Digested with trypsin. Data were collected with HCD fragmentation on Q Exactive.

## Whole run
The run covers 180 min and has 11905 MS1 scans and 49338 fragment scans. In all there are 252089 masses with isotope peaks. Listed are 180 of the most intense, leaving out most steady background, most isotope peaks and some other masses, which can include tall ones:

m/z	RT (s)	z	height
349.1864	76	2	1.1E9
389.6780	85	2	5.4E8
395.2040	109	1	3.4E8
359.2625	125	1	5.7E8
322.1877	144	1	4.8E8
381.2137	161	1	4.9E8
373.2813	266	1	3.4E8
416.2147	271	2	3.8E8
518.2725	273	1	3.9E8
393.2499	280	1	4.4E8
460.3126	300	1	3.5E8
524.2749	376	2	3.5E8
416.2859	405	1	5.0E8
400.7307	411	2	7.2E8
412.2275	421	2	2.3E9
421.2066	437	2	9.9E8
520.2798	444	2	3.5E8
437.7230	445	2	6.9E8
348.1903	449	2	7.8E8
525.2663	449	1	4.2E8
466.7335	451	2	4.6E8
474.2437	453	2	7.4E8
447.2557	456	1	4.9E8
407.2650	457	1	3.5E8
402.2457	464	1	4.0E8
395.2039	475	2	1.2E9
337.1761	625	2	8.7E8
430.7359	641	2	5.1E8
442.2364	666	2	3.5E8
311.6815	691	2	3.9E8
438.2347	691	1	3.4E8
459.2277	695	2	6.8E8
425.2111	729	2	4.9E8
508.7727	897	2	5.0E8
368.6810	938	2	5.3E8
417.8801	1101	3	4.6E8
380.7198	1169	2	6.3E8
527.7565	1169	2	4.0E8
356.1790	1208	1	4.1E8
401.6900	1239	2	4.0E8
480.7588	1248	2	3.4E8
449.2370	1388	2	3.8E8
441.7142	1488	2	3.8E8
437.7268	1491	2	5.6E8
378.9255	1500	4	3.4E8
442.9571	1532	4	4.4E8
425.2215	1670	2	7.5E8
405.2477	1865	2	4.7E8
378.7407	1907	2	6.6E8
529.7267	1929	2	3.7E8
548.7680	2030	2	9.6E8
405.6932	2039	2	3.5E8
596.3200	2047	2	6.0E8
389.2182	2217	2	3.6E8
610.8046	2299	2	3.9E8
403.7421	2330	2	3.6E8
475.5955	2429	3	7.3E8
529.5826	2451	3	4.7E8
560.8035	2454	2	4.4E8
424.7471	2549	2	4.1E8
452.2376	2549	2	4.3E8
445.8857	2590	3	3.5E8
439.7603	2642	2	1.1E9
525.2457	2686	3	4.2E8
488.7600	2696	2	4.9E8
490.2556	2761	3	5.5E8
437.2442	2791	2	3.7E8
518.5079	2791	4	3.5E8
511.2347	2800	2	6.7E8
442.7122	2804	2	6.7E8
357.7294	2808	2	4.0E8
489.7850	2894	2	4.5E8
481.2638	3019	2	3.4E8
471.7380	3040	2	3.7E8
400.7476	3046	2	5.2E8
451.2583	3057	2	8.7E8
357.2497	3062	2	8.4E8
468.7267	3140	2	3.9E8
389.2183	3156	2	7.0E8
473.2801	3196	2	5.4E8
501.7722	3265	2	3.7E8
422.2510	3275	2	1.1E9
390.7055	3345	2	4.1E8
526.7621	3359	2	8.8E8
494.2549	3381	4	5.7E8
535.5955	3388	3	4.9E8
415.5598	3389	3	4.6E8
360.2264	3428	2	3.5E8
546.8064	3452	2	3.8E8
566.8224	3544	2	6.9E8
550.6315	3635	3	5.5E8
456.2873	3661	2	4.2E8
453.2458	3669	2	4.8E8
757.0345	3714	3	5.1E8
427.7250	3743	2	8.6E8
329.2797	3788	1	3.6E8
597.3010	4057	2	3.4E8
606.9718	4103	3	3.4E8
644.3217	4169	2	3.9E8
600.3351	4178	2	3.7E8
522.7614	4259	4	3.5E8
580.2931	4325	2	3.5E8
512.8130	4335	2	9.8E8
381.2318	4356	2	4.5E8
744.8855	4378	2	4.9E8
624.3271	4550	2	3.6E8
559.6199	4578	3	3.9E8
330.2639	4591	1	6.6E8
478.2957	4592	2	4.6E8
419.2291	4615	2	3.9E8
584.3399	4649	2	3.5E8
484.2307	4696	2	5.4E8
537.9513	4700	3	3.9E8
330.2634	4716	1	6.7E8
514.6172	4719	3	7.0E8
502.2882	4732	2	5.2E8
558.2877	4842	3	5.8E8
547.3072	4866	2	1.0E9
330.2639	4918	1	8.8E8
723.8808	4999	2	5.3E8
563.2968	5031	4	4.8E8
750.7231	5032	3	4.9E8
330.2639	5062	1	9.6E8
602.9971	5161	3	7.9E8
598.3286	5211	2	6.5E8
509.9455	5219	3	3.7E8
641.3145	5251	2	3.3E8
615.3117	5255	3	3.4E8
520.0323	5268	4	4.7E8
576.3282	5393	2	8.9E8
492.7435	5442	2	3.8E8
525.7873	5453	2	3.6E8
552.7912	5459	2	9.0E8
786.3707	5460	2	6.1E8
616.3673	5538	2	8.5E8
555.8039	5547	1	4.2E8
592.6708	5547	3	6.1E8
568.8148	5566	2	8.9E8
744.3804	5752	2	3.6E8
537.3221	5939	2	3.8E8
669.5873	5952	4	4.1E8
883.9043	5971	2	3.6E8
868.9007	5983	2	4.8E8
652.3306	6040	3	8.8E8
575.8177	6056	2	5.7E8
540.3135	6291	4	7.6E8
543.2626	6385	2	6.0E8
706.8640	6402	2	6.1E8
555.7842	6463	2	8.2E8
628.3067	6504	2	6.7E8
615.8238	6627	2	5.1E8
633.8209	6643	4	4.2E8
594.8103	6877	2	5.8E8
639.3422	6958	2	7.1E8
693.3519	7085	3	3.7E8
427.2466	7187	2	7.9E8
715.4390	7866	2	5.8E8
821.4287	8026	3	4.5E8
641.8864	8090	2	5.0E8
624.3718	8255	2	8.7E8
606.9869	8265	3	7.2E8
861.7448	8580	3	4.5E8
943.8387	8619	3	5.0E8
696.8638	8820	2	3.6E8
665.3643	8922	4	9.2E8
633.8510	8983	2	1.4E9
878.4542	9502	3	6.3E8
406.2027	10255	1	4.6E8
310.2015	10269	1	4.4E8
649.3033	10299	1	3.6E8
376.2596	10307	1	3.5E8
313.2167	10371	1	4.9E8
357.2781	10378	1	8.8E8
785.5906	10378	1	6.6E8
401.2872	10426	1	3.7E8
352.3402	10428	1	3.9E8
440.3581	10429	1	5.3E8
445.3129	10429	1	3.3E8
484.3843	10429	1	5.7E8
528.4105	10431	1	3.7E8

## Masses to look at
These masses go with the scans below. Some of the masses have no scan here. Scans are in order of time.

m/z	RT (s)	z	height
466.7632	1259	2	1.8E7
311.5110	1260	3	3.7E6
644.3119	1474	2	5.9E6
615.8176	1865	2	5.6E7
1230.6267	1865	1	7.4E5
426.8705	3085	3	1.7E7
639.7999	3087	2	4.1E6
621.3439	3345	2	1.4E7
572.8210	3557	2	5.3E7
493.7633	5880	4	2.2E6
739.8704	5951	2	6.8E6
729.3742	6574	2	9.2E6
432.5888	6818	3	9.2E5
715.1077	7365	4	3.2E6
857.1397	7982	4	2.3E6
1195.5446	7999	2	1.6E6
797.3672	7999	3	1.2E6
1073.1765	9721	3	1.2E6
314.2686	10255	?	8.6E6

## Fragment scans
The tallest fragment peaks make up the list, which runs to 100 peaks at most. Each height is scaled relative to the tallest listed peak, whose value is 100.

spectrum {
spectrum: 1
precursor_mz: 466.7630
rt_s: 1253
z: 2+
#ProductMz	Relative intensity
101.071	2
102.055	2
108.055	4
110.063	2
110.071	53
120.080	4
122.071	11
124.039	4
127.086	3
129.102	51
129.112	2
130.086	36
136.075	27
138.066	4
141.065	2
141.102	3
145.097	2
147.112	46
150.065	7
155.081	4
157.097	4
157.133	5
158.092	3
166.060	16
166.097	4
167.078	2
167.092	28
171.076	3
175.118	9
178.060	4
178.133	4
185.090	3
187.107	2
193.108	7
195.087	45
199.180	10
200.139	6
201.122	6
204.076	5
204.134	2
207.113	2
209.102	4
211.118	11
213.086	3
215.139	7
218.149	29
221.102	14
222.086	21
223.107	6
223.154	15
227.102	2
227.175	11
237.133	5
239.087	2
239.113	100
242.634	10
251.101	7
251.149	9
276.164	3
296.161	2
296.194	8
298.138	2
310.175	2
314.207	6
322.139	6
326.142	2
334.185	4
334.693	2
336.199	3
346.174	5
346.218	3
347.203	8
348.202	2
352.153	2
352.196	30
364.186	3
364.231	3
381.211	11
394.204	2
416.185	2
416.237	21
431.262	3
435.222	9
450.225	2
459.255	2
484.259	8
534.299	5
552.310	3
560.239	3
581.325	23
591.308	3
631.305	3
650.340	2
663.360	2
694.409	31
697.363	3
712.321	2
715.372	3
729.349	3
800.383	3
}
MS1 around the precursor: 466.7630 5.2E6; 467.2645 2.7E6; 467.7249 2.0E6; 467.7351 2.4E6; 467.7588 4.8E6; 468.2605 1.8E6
First choice: THIISYAK
Conf.: 0.99
Next best: none in contention
Assigned peaks:
- y1, 147.112
- y2, 218.149
- y3, 381.211
- y5, 581.325
- y6, 694.409
- y7^2+, 416.237
- b2, 239.113
- b3, 352.196
- b5, 552.310
- b6, 715.372
- y1-18, 129.102
- y1-17, 130.086
- y2-18, 200.139
- y2-17, 201.122
- y3-17, 364.186
- b2-18, 221.102
- b3-18, 334.185
- b5-18, 534.299
- b6-18, 697.363
- a2, 211.118
- internal II-28, 199.180
- internal SY-28, 223.107
- internal HI-28, 223.154
- internal II, 227.175
- internal SY, 251.101
- internal HI, 251.149
- internal IIS-18, 296.194
- internal IIS, 314.207
- internal SYA, 322.139
- internal HII, 364.231
- internal ISYA, 435.222
- H immonium, 110.071
- Y immonium, 136.075

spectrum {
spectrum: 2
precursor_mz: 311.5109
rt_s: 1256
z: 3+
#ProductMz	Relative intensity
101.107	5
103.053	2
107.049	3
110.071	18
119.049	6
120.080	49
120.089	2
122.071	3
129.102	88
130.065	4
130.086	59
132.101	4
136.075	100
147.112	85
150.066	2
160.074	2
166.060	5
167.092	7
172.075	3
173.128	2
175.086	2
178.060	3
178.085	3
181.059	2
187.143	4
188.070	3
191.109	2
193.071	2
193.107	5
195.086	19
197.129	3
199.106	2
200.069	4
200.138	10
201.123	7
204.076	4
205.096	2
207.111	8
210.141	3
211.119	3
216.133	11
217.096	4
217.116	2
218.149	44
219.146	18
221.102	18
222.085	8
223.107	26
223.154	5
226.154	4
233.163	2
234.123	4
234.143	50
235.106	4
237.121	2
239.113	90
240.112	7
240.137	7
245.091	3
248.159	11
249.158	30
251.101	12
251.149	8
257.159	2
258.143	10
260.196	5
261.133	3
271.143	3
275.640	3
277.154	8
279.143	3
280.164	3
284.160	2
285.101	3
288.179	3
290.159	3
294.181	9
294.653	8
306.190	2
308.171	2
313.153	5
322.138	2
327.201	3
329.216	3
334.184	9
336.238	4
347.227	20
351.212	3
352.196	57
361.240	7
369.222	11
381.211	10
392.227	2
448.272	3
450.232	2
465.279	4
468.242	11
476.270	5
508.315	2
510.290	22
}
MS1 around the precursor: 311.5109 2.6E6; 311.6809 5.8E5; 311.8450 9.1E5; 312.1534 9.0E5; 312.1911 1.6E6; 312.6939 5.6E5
Same neutral mass as scan 1, at another charge and at about the same time. Recurring here: that scan's b2, b3, y1, y2 and y3.
First choice: THIISYAK
Conf.: 0.99
Next best: none in contention
Assigned peaks:
- y1, 147.112
- y2, 218.149
- y3, 381.211
- y3^2+, 191.109
- y4, 468.242
- b2, 239.113
- b3, 352.196
- b4, 465.279
- y1-18, 129.102
- y1-17, 130.086
- y2-18, 200.138
- y2-17, 201.123
- y4-18, 450.232
- b2-18, 221.102
- b3-18, 334.184
- a2, 211.119
- internal YA-28, 207.111
- internal SY-28, 223.107
- internal HI-28, 223.154
- internal YA, 235.106
- internal SY, 251.101
- internal HI, 251.149
- internal SYA, 322.138
- K immonium, 101.107
- H immonium, 110.071
- Y immonium, 136.075

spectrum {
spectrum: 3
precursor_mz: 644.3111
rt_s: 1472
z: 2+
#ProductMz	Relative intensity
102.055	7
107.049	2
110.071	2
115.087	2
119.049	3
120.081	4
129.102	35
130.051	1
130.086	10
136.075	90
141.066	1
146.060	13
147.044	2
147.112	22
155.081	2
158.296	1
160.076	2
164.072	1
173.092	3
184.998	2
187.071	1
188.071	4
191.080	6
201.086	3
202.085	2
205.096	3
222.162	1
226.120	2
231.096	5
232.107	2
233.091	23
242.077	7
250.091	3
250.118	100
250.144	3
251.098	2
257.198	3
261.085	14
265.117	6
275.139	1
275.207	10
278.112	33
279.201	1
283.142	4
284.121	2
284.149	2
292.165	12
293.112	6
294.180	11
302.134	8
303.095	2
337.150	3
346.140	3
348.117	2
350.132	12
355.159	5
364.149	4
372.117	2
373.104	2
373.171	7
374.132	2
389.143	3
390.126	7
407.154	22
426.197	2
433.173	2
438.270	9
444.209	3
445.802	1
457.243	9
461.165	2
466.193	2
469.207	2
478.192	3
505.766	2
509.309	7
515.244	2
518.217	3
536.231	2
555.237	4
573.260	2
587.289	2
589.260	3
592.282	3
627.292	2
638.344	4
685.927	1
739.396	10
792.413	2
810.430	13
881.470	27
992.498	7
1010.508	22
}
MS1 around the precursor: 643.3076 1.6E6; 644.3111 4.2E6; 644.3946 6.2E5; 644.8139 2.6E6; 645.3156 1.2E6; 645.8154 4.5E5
First choice: NYEAATEAYKK
Conf.: 0.99
Next best: none in contention
Assigned peaks:
- y1, 147.112
- y2, 275.207
- y3, 438.270
- y4, 509.309
- y5, 638.344
- y6, 739.396
- y7, 810.430
- y8, 881.470
- y9, 1010.508
- y10^2+, 587.289
- b2, 278.112
- b3, 407.154
- b4, 478.192
- y1-18, 129.102
- y1-17, 130.086
- y2-18, 257.198
- y9-18, 992.498
- b2-17, 261.085
- b3-18, 389.143
- b3-17, 390.126
- b4-17, 461.165
- a2, 250.118
- internal AT-18, 155.081
- internal AT, 173.092
- internal EA, 201.086
- internal TE, 231.096
- internal YE-28, 265.117
- internal ATE-18, 284.121
- internal YK, 292.165
- internal YE, 293.112
- internal ATE, 302.134
- internal YEA-18, 346.140
- internal YEA, 364.149
- internal EAAT, 373.171
- E immonium, 102.055
- Y immonium, 136.075

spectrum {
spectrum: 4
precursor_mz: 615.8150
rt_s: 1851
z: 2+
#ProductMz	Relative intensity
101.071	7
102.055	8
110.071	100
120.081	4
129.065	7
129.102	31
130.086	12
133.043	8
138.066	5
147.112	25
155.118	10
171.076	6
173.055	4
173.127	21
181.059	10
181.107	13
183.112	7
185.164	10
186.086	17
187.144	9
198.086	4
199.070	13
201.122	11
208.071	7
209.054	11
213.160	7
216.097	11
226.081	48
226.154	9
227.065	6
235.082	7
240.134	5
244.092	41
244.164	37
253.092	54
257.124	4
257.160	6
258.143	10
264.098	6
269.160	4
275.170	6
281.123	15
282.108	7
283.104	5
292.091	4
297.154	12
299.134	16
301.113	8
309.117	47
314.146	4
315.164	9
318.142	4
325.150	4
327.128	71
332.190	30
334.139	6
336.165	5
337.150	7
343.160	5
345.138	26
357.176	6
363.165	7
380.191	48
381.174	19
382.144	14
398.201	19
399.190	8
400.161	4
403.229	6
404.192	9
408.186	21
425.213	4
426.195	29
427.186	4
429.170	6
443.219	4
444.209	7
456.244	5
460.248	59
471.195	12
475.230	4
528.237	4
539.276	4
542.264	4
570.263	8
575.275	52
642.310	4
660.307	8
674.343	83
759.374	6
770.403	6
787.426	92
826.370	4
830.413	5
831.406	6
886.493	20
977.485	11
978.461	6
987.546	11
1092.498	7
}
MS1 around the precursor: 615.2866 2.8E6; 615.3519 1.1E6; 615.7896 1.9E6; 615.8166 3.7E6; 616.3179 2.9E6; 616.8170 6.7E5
First choice: ENTVIVDGAGQK
Conf.: 0.99
Next best: none in contention
Assigned peaks:
- y1, 147.112
- y2, 275.170
- y3, 332.190
- y4, 403.229
- y5, 460.248
- y6, 575.275
- y7, 674.343
- y8, 787.426
- y9, 886.493
- y10, 987.546
- b2, 244.092
- b3, 345.138
- b4, 444.209
- y1-18, 129.102
- y1-17, 130.086
- y2-18, 257.160
- y2-17, 258.143
- y3-17, 315.164
- y5-17, 443.219
- y8-17, 770.403
- b2-18, 226.081
- b2-17, 227.065
- b3-18, 327.128
- b4-18, 426.195
- b5-18, 539.276
- a1, 102.055
- a2, 216.097
- internal GA, 129.065
- internal DG, 173.055
- internal TV-28, 173.127
- internal TV-18, 183.112
- internal VI-28, 185.164
- internal GQ, 186.086
- internal TV, 201.122
- internal VI, 213.160
- internal AGQ, 257.124
- internal DGAG, 301.113
- internal GAGQ, 314.146
- internal VDGA, 343.160
- Q immonium, 101.071

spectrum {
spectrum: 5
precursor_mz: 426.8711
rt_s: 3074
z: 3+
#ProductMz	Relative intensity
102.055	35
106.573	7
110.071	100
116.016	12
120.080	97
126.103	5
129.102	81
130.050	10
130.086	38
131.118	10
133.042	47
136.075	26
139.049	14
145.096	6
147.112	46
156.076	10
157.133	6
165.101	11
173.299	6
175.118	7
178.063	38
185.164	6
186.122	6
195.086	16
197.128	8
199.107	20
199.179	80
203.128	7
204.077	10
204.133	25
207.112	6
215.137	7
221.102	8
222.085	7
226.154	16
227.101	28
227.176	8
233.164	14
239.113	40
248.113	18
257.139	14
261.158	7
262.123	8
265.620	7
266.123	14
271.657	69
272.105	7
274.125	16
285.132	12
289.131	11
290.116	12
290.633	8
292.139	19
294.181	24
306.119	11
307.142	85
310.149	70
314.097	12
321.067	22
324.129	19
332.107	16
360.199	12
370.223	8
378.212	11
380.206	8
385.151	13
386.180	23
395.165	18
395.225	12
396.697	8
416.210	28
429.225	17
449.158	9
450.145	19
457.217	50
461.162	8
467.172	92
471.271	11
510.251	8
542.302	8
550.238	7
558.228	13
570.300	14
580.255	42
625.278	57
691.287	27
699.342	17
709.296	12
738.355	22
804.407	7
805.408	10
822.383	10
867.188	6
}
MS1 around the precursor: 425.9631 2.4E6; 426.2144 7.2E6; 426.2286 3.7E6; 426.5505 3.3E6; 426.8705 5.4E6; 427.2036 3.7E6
First choice: ATHFIELC(+57.02)C(+57.02)K
Conf.: 0.99
Next best: none in contention
Assigned peaks:
- y1, 147.112
- y2, 307.142
- y3, 467.172
- y4, 580.255
- y4^2+, 290.633
- y5, 709.296
- y6, 822.383
- b3, 310.149
- b4, 457.217
- b5, 570.300
- b6, 699.342
- y1-18, 129.102
- y1-17, 130.086
- y2-18, 289.131
- y2-17, 290.116
- y3-18, 449.158
- y3-17, 450.145
- y5-18, 691.287
- b3-18, 292.139
- a2, 145.096
- a4, 429.225
- a5, 542.302
- internal THF, 386.180
- E immonium, 102.055
- H immonium, 110.071
- F immonium, 120.080
- C(cam) immonium, 133.042

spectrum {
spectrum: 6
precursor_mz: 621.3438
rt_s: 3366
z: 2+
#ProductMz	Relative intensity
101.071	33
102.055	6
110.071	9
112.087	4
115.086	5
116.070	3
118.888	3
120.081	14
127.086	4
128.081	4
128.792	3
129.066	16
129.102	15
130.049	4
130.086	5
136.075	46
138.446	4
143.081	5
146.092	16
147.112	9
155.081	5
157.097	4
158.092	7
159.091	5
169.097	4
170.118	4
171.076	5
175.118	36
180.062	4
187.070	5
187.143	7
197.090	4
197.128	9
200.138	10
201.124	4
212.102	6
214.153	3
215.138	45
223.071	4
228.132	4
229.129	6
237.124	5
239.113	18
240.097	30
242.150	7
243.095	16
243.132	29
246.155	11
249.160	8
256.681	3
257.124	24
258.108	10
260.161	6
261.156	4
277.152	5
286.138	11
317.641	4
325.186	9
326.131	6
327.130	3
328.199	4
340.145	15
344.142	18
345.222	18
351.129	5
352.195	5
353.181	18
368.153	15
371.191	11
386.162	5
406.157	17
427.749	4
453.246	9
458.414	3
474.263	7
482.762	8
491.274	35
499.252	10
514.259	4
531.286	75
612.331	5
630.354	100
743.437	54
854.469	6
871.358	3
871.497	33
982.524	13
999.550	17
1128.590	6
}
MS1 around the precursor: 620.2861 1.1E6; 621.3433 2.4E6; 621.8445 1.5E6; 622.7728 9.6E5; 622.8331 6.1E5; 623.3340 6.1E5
First choice: IEQQIVGEVAR
Conf.: 0.99
Next best: none in contention
Assigned peaks:
- y1, 175.118
- y2, 246.155
- y3, 345.222
- y4, 474.263
- y5, 531.286
- y6, 630.354
- y7, 743.437
- y8, 871.497
- y9, 999.550
- y10, 1128.590
- b2, 243.132
- b3, 371.191
- b4, 499.252
- b5, 612.331
- y1-17, 158.092
- y2-17, 229.129
- y3-17, 328.199
- y5-17, 514.259
- y8-17, 854.469
- y9-17, 982.524
- y9-18^2+, 491.274
- b3-18, 353.181
- a2, 215.138
- internal VG-28, 129.102
- internal VG, 157.097
- internal GE, 187.070
- internal QI-28, 214.153
- internal EQ-18, 240.097
- internal QI, 242.150
- internal QQ, 257.124
- internal EQ, 258.108
- internal VGE, 286.138
- internal EQQ-18, 368.153
- internal EQQ, 386.162
- Q immonium, 101.071
- E immonium, 102.055
- R-17 immonium, 112.087

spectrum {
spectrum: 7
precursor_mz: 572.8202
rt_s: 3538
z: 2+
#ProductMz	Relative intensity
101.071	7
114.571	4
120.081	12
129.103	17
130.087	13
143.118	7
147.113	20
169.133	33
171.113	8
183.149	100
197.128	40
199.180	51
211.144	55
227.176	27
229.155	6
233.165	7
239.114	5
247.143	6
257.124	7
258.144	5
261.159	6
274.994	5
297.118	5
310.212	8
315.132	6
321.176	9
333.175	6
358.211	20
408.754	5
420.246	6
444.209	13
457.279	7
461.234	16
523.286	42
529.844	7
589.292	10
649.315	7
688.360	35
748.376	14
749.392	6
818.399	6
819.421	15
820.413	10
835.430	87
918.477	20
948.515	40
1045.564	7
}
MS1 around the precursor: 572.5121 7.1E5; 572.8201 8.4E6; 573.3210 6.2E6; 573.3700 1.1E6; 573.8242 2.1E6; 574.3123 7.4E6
First choice: VPLFVQQGEK
Conf.: 0.99
Next best: none in contention
Assigned peaks:
- y1, 147.113
- y3, 333.175
- y4, 461.234
- y5, 589.292
- y6, 688.360
- y7, 835.430
- y8, 948.515
- y9, 1045.564
- y9^2+, 523.286
- b2, 197.128
- b3, 310.212
- b4, 457.279
- y1-18, 129.103
- y1-17, 130.087
- y2-18, 258.144
- y4-17, 444.209
- y7-17, 818.399
- a2, 169.133
- internal PL-28, 183.149
- internal PL, 211.144
- internal LF-28, 233.165
- internal FV, 247.143
- internal QQ, 257.124
- internal LF, 261.159
- internal PLF, 358.211
- Q immonium, 101.071
- F immonium, 120.081

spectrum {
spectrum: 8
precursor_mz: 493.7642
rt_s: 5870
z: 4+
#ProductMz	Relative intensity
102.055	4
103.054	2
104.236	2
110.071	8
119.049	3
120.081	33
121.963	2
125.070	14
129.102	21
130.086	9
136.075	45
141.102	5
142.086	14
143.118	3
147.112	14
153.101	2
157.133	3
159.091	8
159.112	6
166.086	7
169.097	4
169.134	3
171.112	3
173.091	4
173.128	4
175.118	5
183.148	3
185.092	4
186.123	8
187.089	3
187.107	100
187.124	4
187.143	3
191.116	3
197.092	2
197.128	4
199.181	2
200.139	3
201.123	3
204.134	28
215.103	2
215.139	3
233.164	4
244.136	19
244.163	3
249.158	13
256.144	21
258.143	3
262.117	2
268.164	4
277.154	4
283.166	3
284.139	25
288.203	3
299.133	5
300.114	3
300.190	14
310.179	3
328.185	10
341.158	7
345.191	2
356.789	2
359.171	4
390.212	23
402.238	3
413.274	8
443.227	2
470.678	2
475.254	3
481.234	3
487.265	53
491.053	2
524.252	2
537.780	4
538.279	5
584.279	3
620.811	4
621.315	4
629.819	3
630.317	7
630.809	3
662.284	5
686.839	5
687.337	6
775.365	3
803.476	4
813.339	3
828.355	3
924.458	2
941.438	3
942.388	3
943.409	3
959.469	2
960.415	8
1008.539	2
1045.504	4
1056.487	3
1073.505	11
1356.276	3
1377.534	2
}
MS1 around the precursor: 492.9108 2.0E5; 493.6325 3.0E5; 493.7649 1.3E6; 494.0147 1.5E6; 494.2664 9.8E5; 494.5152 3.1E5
First choice: unidentified

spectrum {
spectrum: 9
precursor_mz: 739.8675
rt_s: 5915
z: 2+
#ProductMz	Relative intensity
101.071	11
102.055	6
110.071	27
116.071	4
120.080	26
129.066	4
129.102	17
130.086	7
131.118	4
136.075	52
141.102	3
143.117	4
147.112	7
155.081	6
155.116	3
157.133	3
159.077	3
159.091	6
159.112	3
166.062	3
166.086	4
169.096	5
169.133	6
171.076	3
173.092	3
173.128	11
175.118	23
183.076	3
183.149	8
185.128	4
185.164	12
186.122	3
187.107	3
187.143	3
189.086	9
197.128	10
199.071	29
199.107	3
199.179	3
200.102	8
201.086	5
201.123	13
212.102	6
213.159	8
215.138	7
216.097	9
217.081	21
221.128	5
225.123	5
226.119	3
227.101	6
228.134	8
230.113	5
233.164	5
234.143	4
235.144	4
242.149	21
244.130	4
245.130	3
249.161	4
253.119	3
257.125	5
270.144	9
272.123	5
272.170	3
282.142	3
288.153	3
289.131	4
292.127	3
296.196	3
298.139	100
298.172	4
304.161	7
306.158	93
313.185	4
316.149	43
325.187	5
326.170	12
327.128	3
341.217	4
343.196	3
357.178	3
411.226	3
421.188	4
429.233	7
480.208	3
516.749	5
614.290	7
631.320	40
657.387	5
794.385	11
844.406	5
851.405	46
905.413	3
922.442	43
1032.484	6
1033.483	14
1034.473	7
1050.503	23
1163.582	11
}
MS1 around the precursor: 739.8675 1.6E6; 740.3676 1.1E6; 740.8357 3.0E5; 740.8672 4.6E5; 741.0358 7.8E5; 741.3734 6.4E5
First choice: DTVIQAGYPLDMR
Conf.: 0.99
Next best: none in contention
Assigned peaks:
- y1, 175.118
- y2, 306.158
- y3, 421.188
- y5, 631.320
- y6, 794.385
- y7, 851.405
- y8, 922.442
- y9, 1050.503
- y10, 1163.582
- b2, 217.081
- b3, 316.149
- b4, 429.233
- y2-17, 289.131
- y5-17, 614.290
- y8-17, 905.413
- y9-18, 1032.484
- y9-17, 1033.483
- y9-18^2+, 516.749
- b2-18, 199.071
- b3-18, 298.139
- b4-18, 411.226
- a2, 189.086
- a3, 288.153
- internal AG, 129.066
- internal TV-28, 173.128
- internal VI-28, 185.164
- internal QA, 200.102
- internal TV, 201.123
- internal VI, 213.159
- internal IQ, 242.149
- internal QAG, 257.125
- internal AGY, 292.127
- internal IQA, 313.185
- internal PLD, 326.170
- internal VIQ, 341.217
- Q immonium, 101.071
- Y immonium, 136.075

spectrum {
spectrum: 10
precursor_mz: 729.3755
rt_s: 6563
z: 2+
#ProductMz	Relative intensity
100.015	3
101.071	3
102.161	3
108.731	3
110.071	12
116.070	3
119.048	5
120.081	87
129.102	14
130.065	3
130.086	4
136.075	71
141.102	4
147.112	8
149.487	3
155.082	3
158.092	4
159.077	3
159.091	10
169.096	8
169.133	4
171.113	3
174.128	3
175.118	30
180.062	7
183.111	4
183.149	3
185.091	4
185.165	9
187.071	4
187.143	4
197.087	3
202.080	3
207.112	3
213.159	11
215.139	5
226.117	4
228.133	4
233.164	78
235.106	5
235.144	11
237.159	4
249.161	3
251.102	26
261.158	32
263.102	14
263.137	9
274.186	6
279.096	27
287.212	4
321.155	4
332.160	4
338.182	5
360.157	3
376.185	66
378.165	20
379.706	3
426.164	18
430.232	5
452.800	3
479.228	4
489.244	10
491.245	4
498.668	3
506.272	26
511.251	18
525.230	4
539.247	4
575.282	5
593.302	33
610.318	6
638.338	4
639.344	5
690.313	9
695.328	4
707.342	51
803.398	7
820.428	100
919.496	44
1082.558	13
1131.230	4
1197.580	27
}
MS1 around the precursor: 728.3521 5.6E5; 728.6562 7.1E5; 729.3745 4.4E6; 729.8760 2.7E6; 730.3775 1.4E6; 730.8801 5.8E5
First choice: LFDYVLNSPAYR
Conf.: 0.99
Next best: none in contention
Assigned peaks:
- y1, 175.118
- y2, 338.182
- y4, 506.272
- y5, 593.302
- y6, 707.342
- y7, 820.428
- y8, 919.496
- y9, 1082.558
- y10, 1197.580
- b2, 261.158
- b3, 376.185
- b4, 539.247
- y1-17, 158.092
- y2-17, 321.155
- y4-17, 489.244
- y6-17, 690.313
- y7-17, 803.398
- a2, 233.164
- a4, 511.251
- internal PA-28, 141.102
- internal PA, 169.096
- internal SP, 185.091
- internal VL-28, 185.165
- internal NS, 202.080
- internal AY-28, 207.112
- internal VL, 213.159
- internal LN, 228.133
- internal AY, 235.106
- internal YV-28, 235.144
- internal DY-28, 251.102
- internal FD, 263.102
- internal YV, 263.137
- internal DY, 279.096
- internal PAY, 332.160
- internal DYV, 378.165
- internal FDY, 426.164
- internal DYVL, 491.245
- internal FDYV, 525.230
- F immonium, 120.081
- Y immonium, 136.075

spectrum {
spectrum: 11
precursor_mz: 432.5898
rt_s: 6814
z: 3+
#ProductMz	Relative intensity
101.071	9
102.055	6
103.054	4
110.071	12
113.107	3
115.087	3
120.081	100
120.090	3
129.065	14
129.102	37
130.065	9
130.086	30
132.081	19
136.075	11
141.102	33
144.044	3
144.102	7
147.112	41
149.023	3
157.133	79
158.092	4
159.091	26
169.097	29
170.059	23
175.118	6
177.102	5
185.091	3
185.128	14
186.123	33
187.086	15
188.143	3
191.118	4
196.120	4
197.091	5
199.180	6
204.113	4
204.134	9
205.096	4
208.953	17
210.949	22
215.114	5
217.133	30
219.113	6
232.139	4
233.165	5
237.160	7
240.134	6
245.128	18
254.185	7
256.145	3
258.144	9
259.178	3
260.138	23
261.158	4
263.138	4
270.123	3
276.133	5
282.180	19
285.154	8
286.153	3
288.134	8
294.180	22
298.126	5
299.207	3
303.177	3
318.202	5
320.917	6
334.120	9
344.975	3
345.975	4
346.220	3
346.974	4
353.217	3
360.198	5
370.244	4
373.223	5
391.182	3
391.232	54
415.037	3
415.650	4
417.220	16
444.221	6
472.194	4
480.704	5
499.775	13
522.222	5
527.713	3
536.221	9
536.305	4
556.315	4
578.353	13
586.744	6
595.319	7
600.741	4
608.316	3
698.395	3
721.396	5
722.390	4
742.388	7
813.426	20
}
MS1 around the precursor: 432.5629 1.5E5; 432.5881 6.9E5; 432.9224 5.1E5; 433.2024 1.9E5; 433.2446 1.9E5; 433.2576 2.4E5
First choice: ALLK(+57.02)AFGFPFK
Conf.: 0.90
Next best: none in contention
Assigned peaks:
- y1, 147.112
- y2, 294.180
- y3, 391.232
- y3^2+, 196.120
- y5, 595.319
- y6, 742.388
- y7, 813.426
- y8^2+, 499.775
- y9^2+, 556.315
- b2, 185.128
- y1-18, 129.102
- y1-17, 130.086
- y3-18, 373.223
- b4-18^2+, 233.165
- a2, 157.133
- internal AFG, 276.133
- internal LK(+57.02)A, 370.244
- F immonium, 120.081

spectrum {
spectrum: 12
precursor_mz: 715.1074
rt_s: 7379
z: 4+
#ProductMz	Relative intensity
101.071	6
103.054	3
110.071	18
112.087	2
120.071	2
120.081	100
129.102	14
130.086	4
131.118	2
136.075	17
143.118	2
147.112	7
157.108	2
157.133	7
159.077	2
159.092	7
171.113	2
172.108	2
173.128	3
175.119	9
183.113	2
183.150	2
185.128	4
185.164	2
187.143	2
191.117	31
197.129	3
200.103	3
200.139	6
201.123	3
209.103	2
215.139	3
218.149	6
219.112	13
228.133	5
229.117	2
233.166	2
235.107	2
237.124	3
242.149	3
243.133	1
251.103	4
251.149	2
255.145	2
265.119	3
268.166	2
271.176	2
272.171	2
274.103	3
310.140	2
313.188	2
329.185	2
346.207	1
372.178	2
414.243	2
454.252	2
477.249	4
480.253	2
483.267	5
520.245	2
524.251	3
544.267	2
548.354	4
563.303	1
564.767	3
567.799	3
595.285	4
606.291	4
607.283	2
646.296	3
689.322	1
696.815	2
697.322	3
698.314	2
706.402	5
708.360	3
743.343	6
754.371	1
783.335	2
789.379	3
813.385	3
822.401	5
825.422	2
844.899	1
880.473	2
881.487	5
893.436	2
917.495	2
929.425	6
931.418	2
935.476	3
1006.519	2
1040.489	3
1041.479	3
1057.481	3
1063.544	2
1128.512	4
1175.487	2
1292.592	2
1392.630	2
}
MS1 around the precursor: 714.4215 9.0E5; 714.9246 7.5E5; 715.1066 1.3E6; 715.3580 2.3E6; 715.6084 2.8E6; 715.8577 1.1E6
First choice: FASGEIHALNIQALTYAQWHEMQAK
Conf.: 0.99
Next best: none in contention
Assigned peaks:
- y1, 147.112
- y2, 218.149
- y3, 346.207
- y4, 477.249
- y5, 606.291
- y6, 743.343
- y6^2+, 372.178
- y7, 929.425
- y8, 1057.481
- y9, 1128.512
- y9^2+, 564.767
- y10^2+, 646.296
- y11, 1392.630
- y11^2+, 696.815
- b2, 219.112
- b8, 813.385
- y1-18, 129.102
- y1-17, 130.086
- y2-18, 200.139
- y2-17, 201.123
- y3-17, 329.185
- y8-18^2+, 520.245
- a2, 191.117
- internal AL-28, 157.133
- internal AS, 159.077
- internal QA-28, 172.108
- internal AL, 185.128
- internal LT-28, 187.143
- internal LT-18, 197.129
- internal QA, 200.103
- internal HA, 209.103
- internal LT, 215.139
- internal LN, 228.133
- internal YA, 235.107
- internal TY-28, 237.124
- internal IQ, 242.149
- internal EI, 243.133
- internal IH, 251.149
- internal TY, 265.119
- internal SGE, 274.103
- internal IQA, 313.188
- Q immonium, 101.071
- H immonium, 110.071
- F immonium, 120.081
- Y immonium, 136.075
- W immonium, 159.092
- y11^2+ 13C, 697.322

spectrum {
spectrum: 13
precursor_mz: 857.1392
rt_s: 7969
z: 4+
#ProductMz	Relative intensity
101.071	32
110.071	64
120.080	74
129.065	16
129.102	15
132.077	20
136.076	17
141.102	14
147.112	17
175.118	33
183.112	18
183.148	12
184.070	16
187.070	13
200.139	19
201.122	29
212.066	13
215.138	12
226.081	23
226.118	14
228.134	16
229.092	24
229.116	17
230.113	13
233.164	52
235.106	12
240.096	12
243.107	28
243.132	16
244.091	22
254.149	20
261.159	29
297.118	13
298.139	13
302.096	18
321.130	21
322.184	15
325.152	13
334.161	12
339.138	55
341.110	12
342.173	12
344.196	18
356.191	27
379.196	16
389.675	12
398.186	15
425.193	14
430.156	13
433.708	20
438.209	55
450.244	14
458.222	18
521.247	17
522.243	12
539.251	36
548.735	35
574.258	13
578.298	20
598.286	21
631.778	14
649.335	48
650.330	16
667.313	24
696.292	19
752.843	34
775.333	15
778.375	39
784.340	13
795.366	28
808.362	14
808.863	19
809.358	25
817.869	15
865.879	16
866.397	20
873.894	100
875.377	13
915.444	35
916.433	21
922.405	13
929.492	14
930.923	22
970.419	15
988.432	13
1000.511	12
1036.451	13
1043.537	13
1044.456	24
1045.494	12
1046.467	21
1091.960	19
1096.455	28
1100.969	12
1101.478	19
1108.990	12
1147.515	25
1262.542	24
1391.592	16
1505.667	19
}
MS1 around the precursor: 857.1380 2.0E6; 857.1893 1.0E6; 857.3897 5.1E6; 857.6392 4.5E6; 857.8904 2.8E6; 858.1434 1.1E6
First choice: SNHVTQQADDLENNINQLEDTMHEAQQFR
Conf.: 0.99
Next best: none in contention
Assigned peaks:
- y1, 175.118
- y2, 322.184
- y3, 450.244
- y4, 578.298
- y5, 649.335
- y6, 778.375
- y7, 915.444
- y7^2+, 458.222
- y8, 1046.467
- y9, 1147.515
- y9^2+, 574.258
- y10, 1262.542
- y10^2+, 631.778
- y11, 1391.592
- y11^2+, 696.292
- y12^2+, 752.843
- y14^2+, 873.894
- y17^2+, 1044.456
- y18^2+, 1108.990
- b3, 339.138
- b4, 438.209
- b5, 539.251
- b6, 667.313
- b6^2+, 334.161
- b7, 795.366
- b7^2+, 398.186
- b8, 866.397
- b8^2+, 433.708
- b10, 1096.455
- b10^2+, 548.735
- y13-17^2+, 808.362
- b2-18, 184.070
- b3-18, 321.130
- b5-18, 521.247
- b6-18^2+, 325.152
- b7-17^2+, 389.675
- b8-17^2+, 425.193
- b14-17^2+, 775.333
- internal VT-18, 183.112
- internal AD, 187.070
- internal NI-28, 200.139
- internal VT, 201.122
- internal LE-28, 215.138
- internal EN-18, 226.081
- internal NI, 228.134
- internal NN, 229.092
- internal DL, 229.116
- internal TQ, 230.113
- internal NQ, 243.107
- internal LE, 243.132
- internal EN, 244.091
- internal ADD, 302.096
- internal NNI, 342.173
- internal INQ, 356.191
- Q immonium, 101.071
- H immonium, 110.071
- F immonium, 120.080
- y13-17^2+ 13C, 808.863
- y13-17^2+ 13C2, 809.358

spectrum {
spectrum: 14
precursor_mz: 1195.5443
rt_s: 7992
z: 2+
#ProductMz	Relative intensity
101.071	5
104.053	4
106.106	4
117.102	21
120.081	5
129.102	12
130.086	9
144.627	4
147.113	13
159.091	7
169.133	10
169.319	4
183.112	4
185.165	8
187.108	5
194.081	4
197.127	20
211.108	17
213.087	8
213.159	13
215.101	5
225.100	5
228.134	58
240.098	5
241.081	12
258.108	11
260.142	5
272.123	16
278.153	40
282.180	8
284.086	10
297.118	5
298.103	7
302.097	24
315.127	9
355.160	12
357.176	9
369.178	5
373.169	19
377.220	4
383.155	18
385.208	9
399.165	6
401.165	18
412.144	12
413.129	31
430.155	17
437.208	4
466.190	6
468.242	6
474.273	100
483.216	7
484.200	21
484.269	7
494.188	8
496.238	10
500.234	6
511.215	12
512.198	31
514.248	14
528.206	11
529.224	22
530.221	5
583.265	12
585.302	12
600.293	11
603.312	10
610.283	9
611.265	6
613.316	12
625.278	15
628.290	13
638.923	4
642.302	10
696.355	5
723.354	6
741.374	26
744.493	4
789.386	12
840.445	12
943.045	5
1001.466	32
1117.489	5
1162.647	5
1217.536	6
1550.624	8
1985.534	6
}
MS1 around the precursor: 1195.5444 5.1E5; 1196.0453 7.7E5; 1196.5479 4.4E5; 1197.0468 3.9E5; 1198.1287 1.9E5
First choice: VQEGDVLVSDMTDPDWEPVMK
Conf.: 0.99
Next best: none in contention
Assigned peaks:
- y1, 147.113
- y2, 278.153
- y3, 377.220
- y4, 474.273
- y5, 603.312
- y6, 789.386
- y8, 1001.466
- y10, 1217.536
- y13, 1550.624
- b2, 228.134
- b3, 357.176
- b5, 529.224
- b6, 628.290
- b7, 741.374
- b8, 840.445
- y1-18, 129.102
- y1-17, 130.086
- y2-18, 260.142
- y5-18, 585.302
- b2-17, 211.108
- b5-18, 511.215
- b5-17, 512.198
- b6-18, 610.283
- b6-17, 611.265
- a6, 600.293
- internal PV-28, 169.133
- internal VL-28, 185.165
- internal VS, 187.108
- internal PV, 197.127
- internal DP, 213.087
- internal VL, 213.159
- internal DV, 215.101
- internal QE-18, 240.098
- internal QE, 258.108
- internal GDV, 272.123
- internal EGD-18, 284.086
- internal QEG-18, 297.118
- internal EGD, 302.097
- internal QEG, 315.127
- internal GDVL, 385.208
- internal PDW, 399.165
- internal EGDV, 401.165
- internal QEGD, 430.155
- internal PDWE, 528.206
- Q immonium, 101.071
- M immonium, 104.053
- W immonium, 159.091

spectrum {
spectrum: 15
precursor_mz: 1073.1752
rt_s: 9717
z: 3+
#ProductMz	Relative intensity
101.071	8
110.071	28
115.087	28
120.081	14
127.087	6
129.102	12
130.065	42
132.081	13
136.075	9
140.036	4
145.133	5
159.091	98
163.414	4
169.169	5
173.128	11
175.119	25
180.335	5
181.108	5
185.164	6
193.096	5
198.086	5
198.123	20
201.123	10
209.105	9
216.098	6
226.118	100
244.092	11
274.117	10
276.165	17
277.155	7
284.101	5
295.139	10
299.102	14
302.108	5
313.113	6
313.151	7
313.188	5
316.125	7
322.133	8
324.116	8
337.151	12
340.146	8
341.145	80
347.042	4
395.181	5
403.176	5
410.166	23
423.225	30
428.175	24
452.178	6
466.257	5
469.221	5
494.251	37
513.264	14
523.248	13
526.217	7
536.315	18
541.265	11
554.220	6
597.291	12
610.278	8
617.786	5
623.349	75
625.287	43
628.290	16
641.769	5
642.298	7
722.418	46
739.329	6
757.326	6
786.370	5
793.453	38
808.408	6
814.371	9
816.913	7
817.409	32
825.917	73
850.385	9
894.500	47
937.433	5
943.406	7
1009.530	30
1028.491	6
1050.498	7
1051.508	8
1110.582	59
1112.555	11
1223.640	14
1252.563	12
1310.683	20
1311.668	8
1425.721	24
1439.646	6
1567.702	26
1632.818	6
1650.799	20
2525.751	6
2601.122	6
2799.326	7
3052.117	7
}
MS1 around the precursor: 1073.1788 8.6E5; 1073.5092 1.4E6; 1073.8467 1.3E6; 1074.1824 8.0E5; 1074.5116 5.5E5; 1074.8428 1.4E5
First choice: VWHAMPQSLADW(+15.99)EPQDSLTDTAVSLFTR
Conf.: 0.95
Next best: none in contention
Assigned peaks:
- y1, 175.119
- y2, 276.165
- y4, 536.315
- y5, 623.349
- y6, 722.418
- y7, 793.453
- y8, 894.500
- y9, 1009.530
- y10, 1110.582
- y12, 1310.683
- y13, 1425.721
- y15^2+, 825.917
- b4, 494.251
- b5, 625.287
- b5^2+, 313.151
- b8, 937.433
- b8^2+, 469.221
- b13, 1567.702
- y15-18, 1632.818
- y15-18^2+, 816.913
- y15-17^2+, 817.409
- b11-17^2+, 610.278
- a4, 466.257
- a5, 597.291
- internal SL-28, 173.128
- internal QS-18, 198.086
- internal PQ-28, 198.123
- internal SL, 201.123
- internal QS, 216.098
- internal PQ, 226.118
- internal QD, 244.092
- internal HAM, 340.146
- internal PQD, 341.145
- internal WHA, 395.181
- internal PQDS, 428.175
- Q immonium, 101.071
- H immonium, 110.071
- F immonium, 120.081
- W immonium, 159.091

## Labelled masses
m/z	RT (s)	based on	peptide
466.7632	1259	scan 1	THIISYAK
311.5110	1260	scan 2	THIISYAK
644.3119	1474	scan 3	NYEAATEAYKK
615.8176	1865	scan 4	ENTVIVDGAGQK
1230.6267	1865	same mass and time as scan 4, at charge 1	ENTVIVDGAGQK
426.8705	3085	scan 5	ATHFIELC(+57.02)C(+57.02)K
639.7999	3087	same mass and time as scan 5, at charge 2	ATHFIELC(+57.02)C(+57.02)K
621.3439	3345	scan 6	IEQQIVGEVAR
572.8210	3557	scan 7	VPLFVQQGEK
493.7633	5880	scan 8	unassigned
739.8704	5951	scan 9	DTVIQAGYPLDMR
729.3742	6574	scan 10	LFDYVLNSPAYR
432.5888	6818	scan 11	ALLK(+57.02)AFGFPFK
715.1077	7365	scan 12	FASGEIHALNIQALTYAQWHEMQAK
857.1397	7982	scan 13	SNHVTQQADDLENNINQLEDTMHEAQQFR
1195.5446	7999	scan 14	VQEGDVLVSDMTDPDWEPVMK
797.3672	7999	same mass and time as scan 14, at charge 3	VQEGDVLVSDMTDPDWEPVMK
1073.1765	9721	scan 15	VWHAMPQSLADW(+15.99)EPQDSLTDTAVSLFTR
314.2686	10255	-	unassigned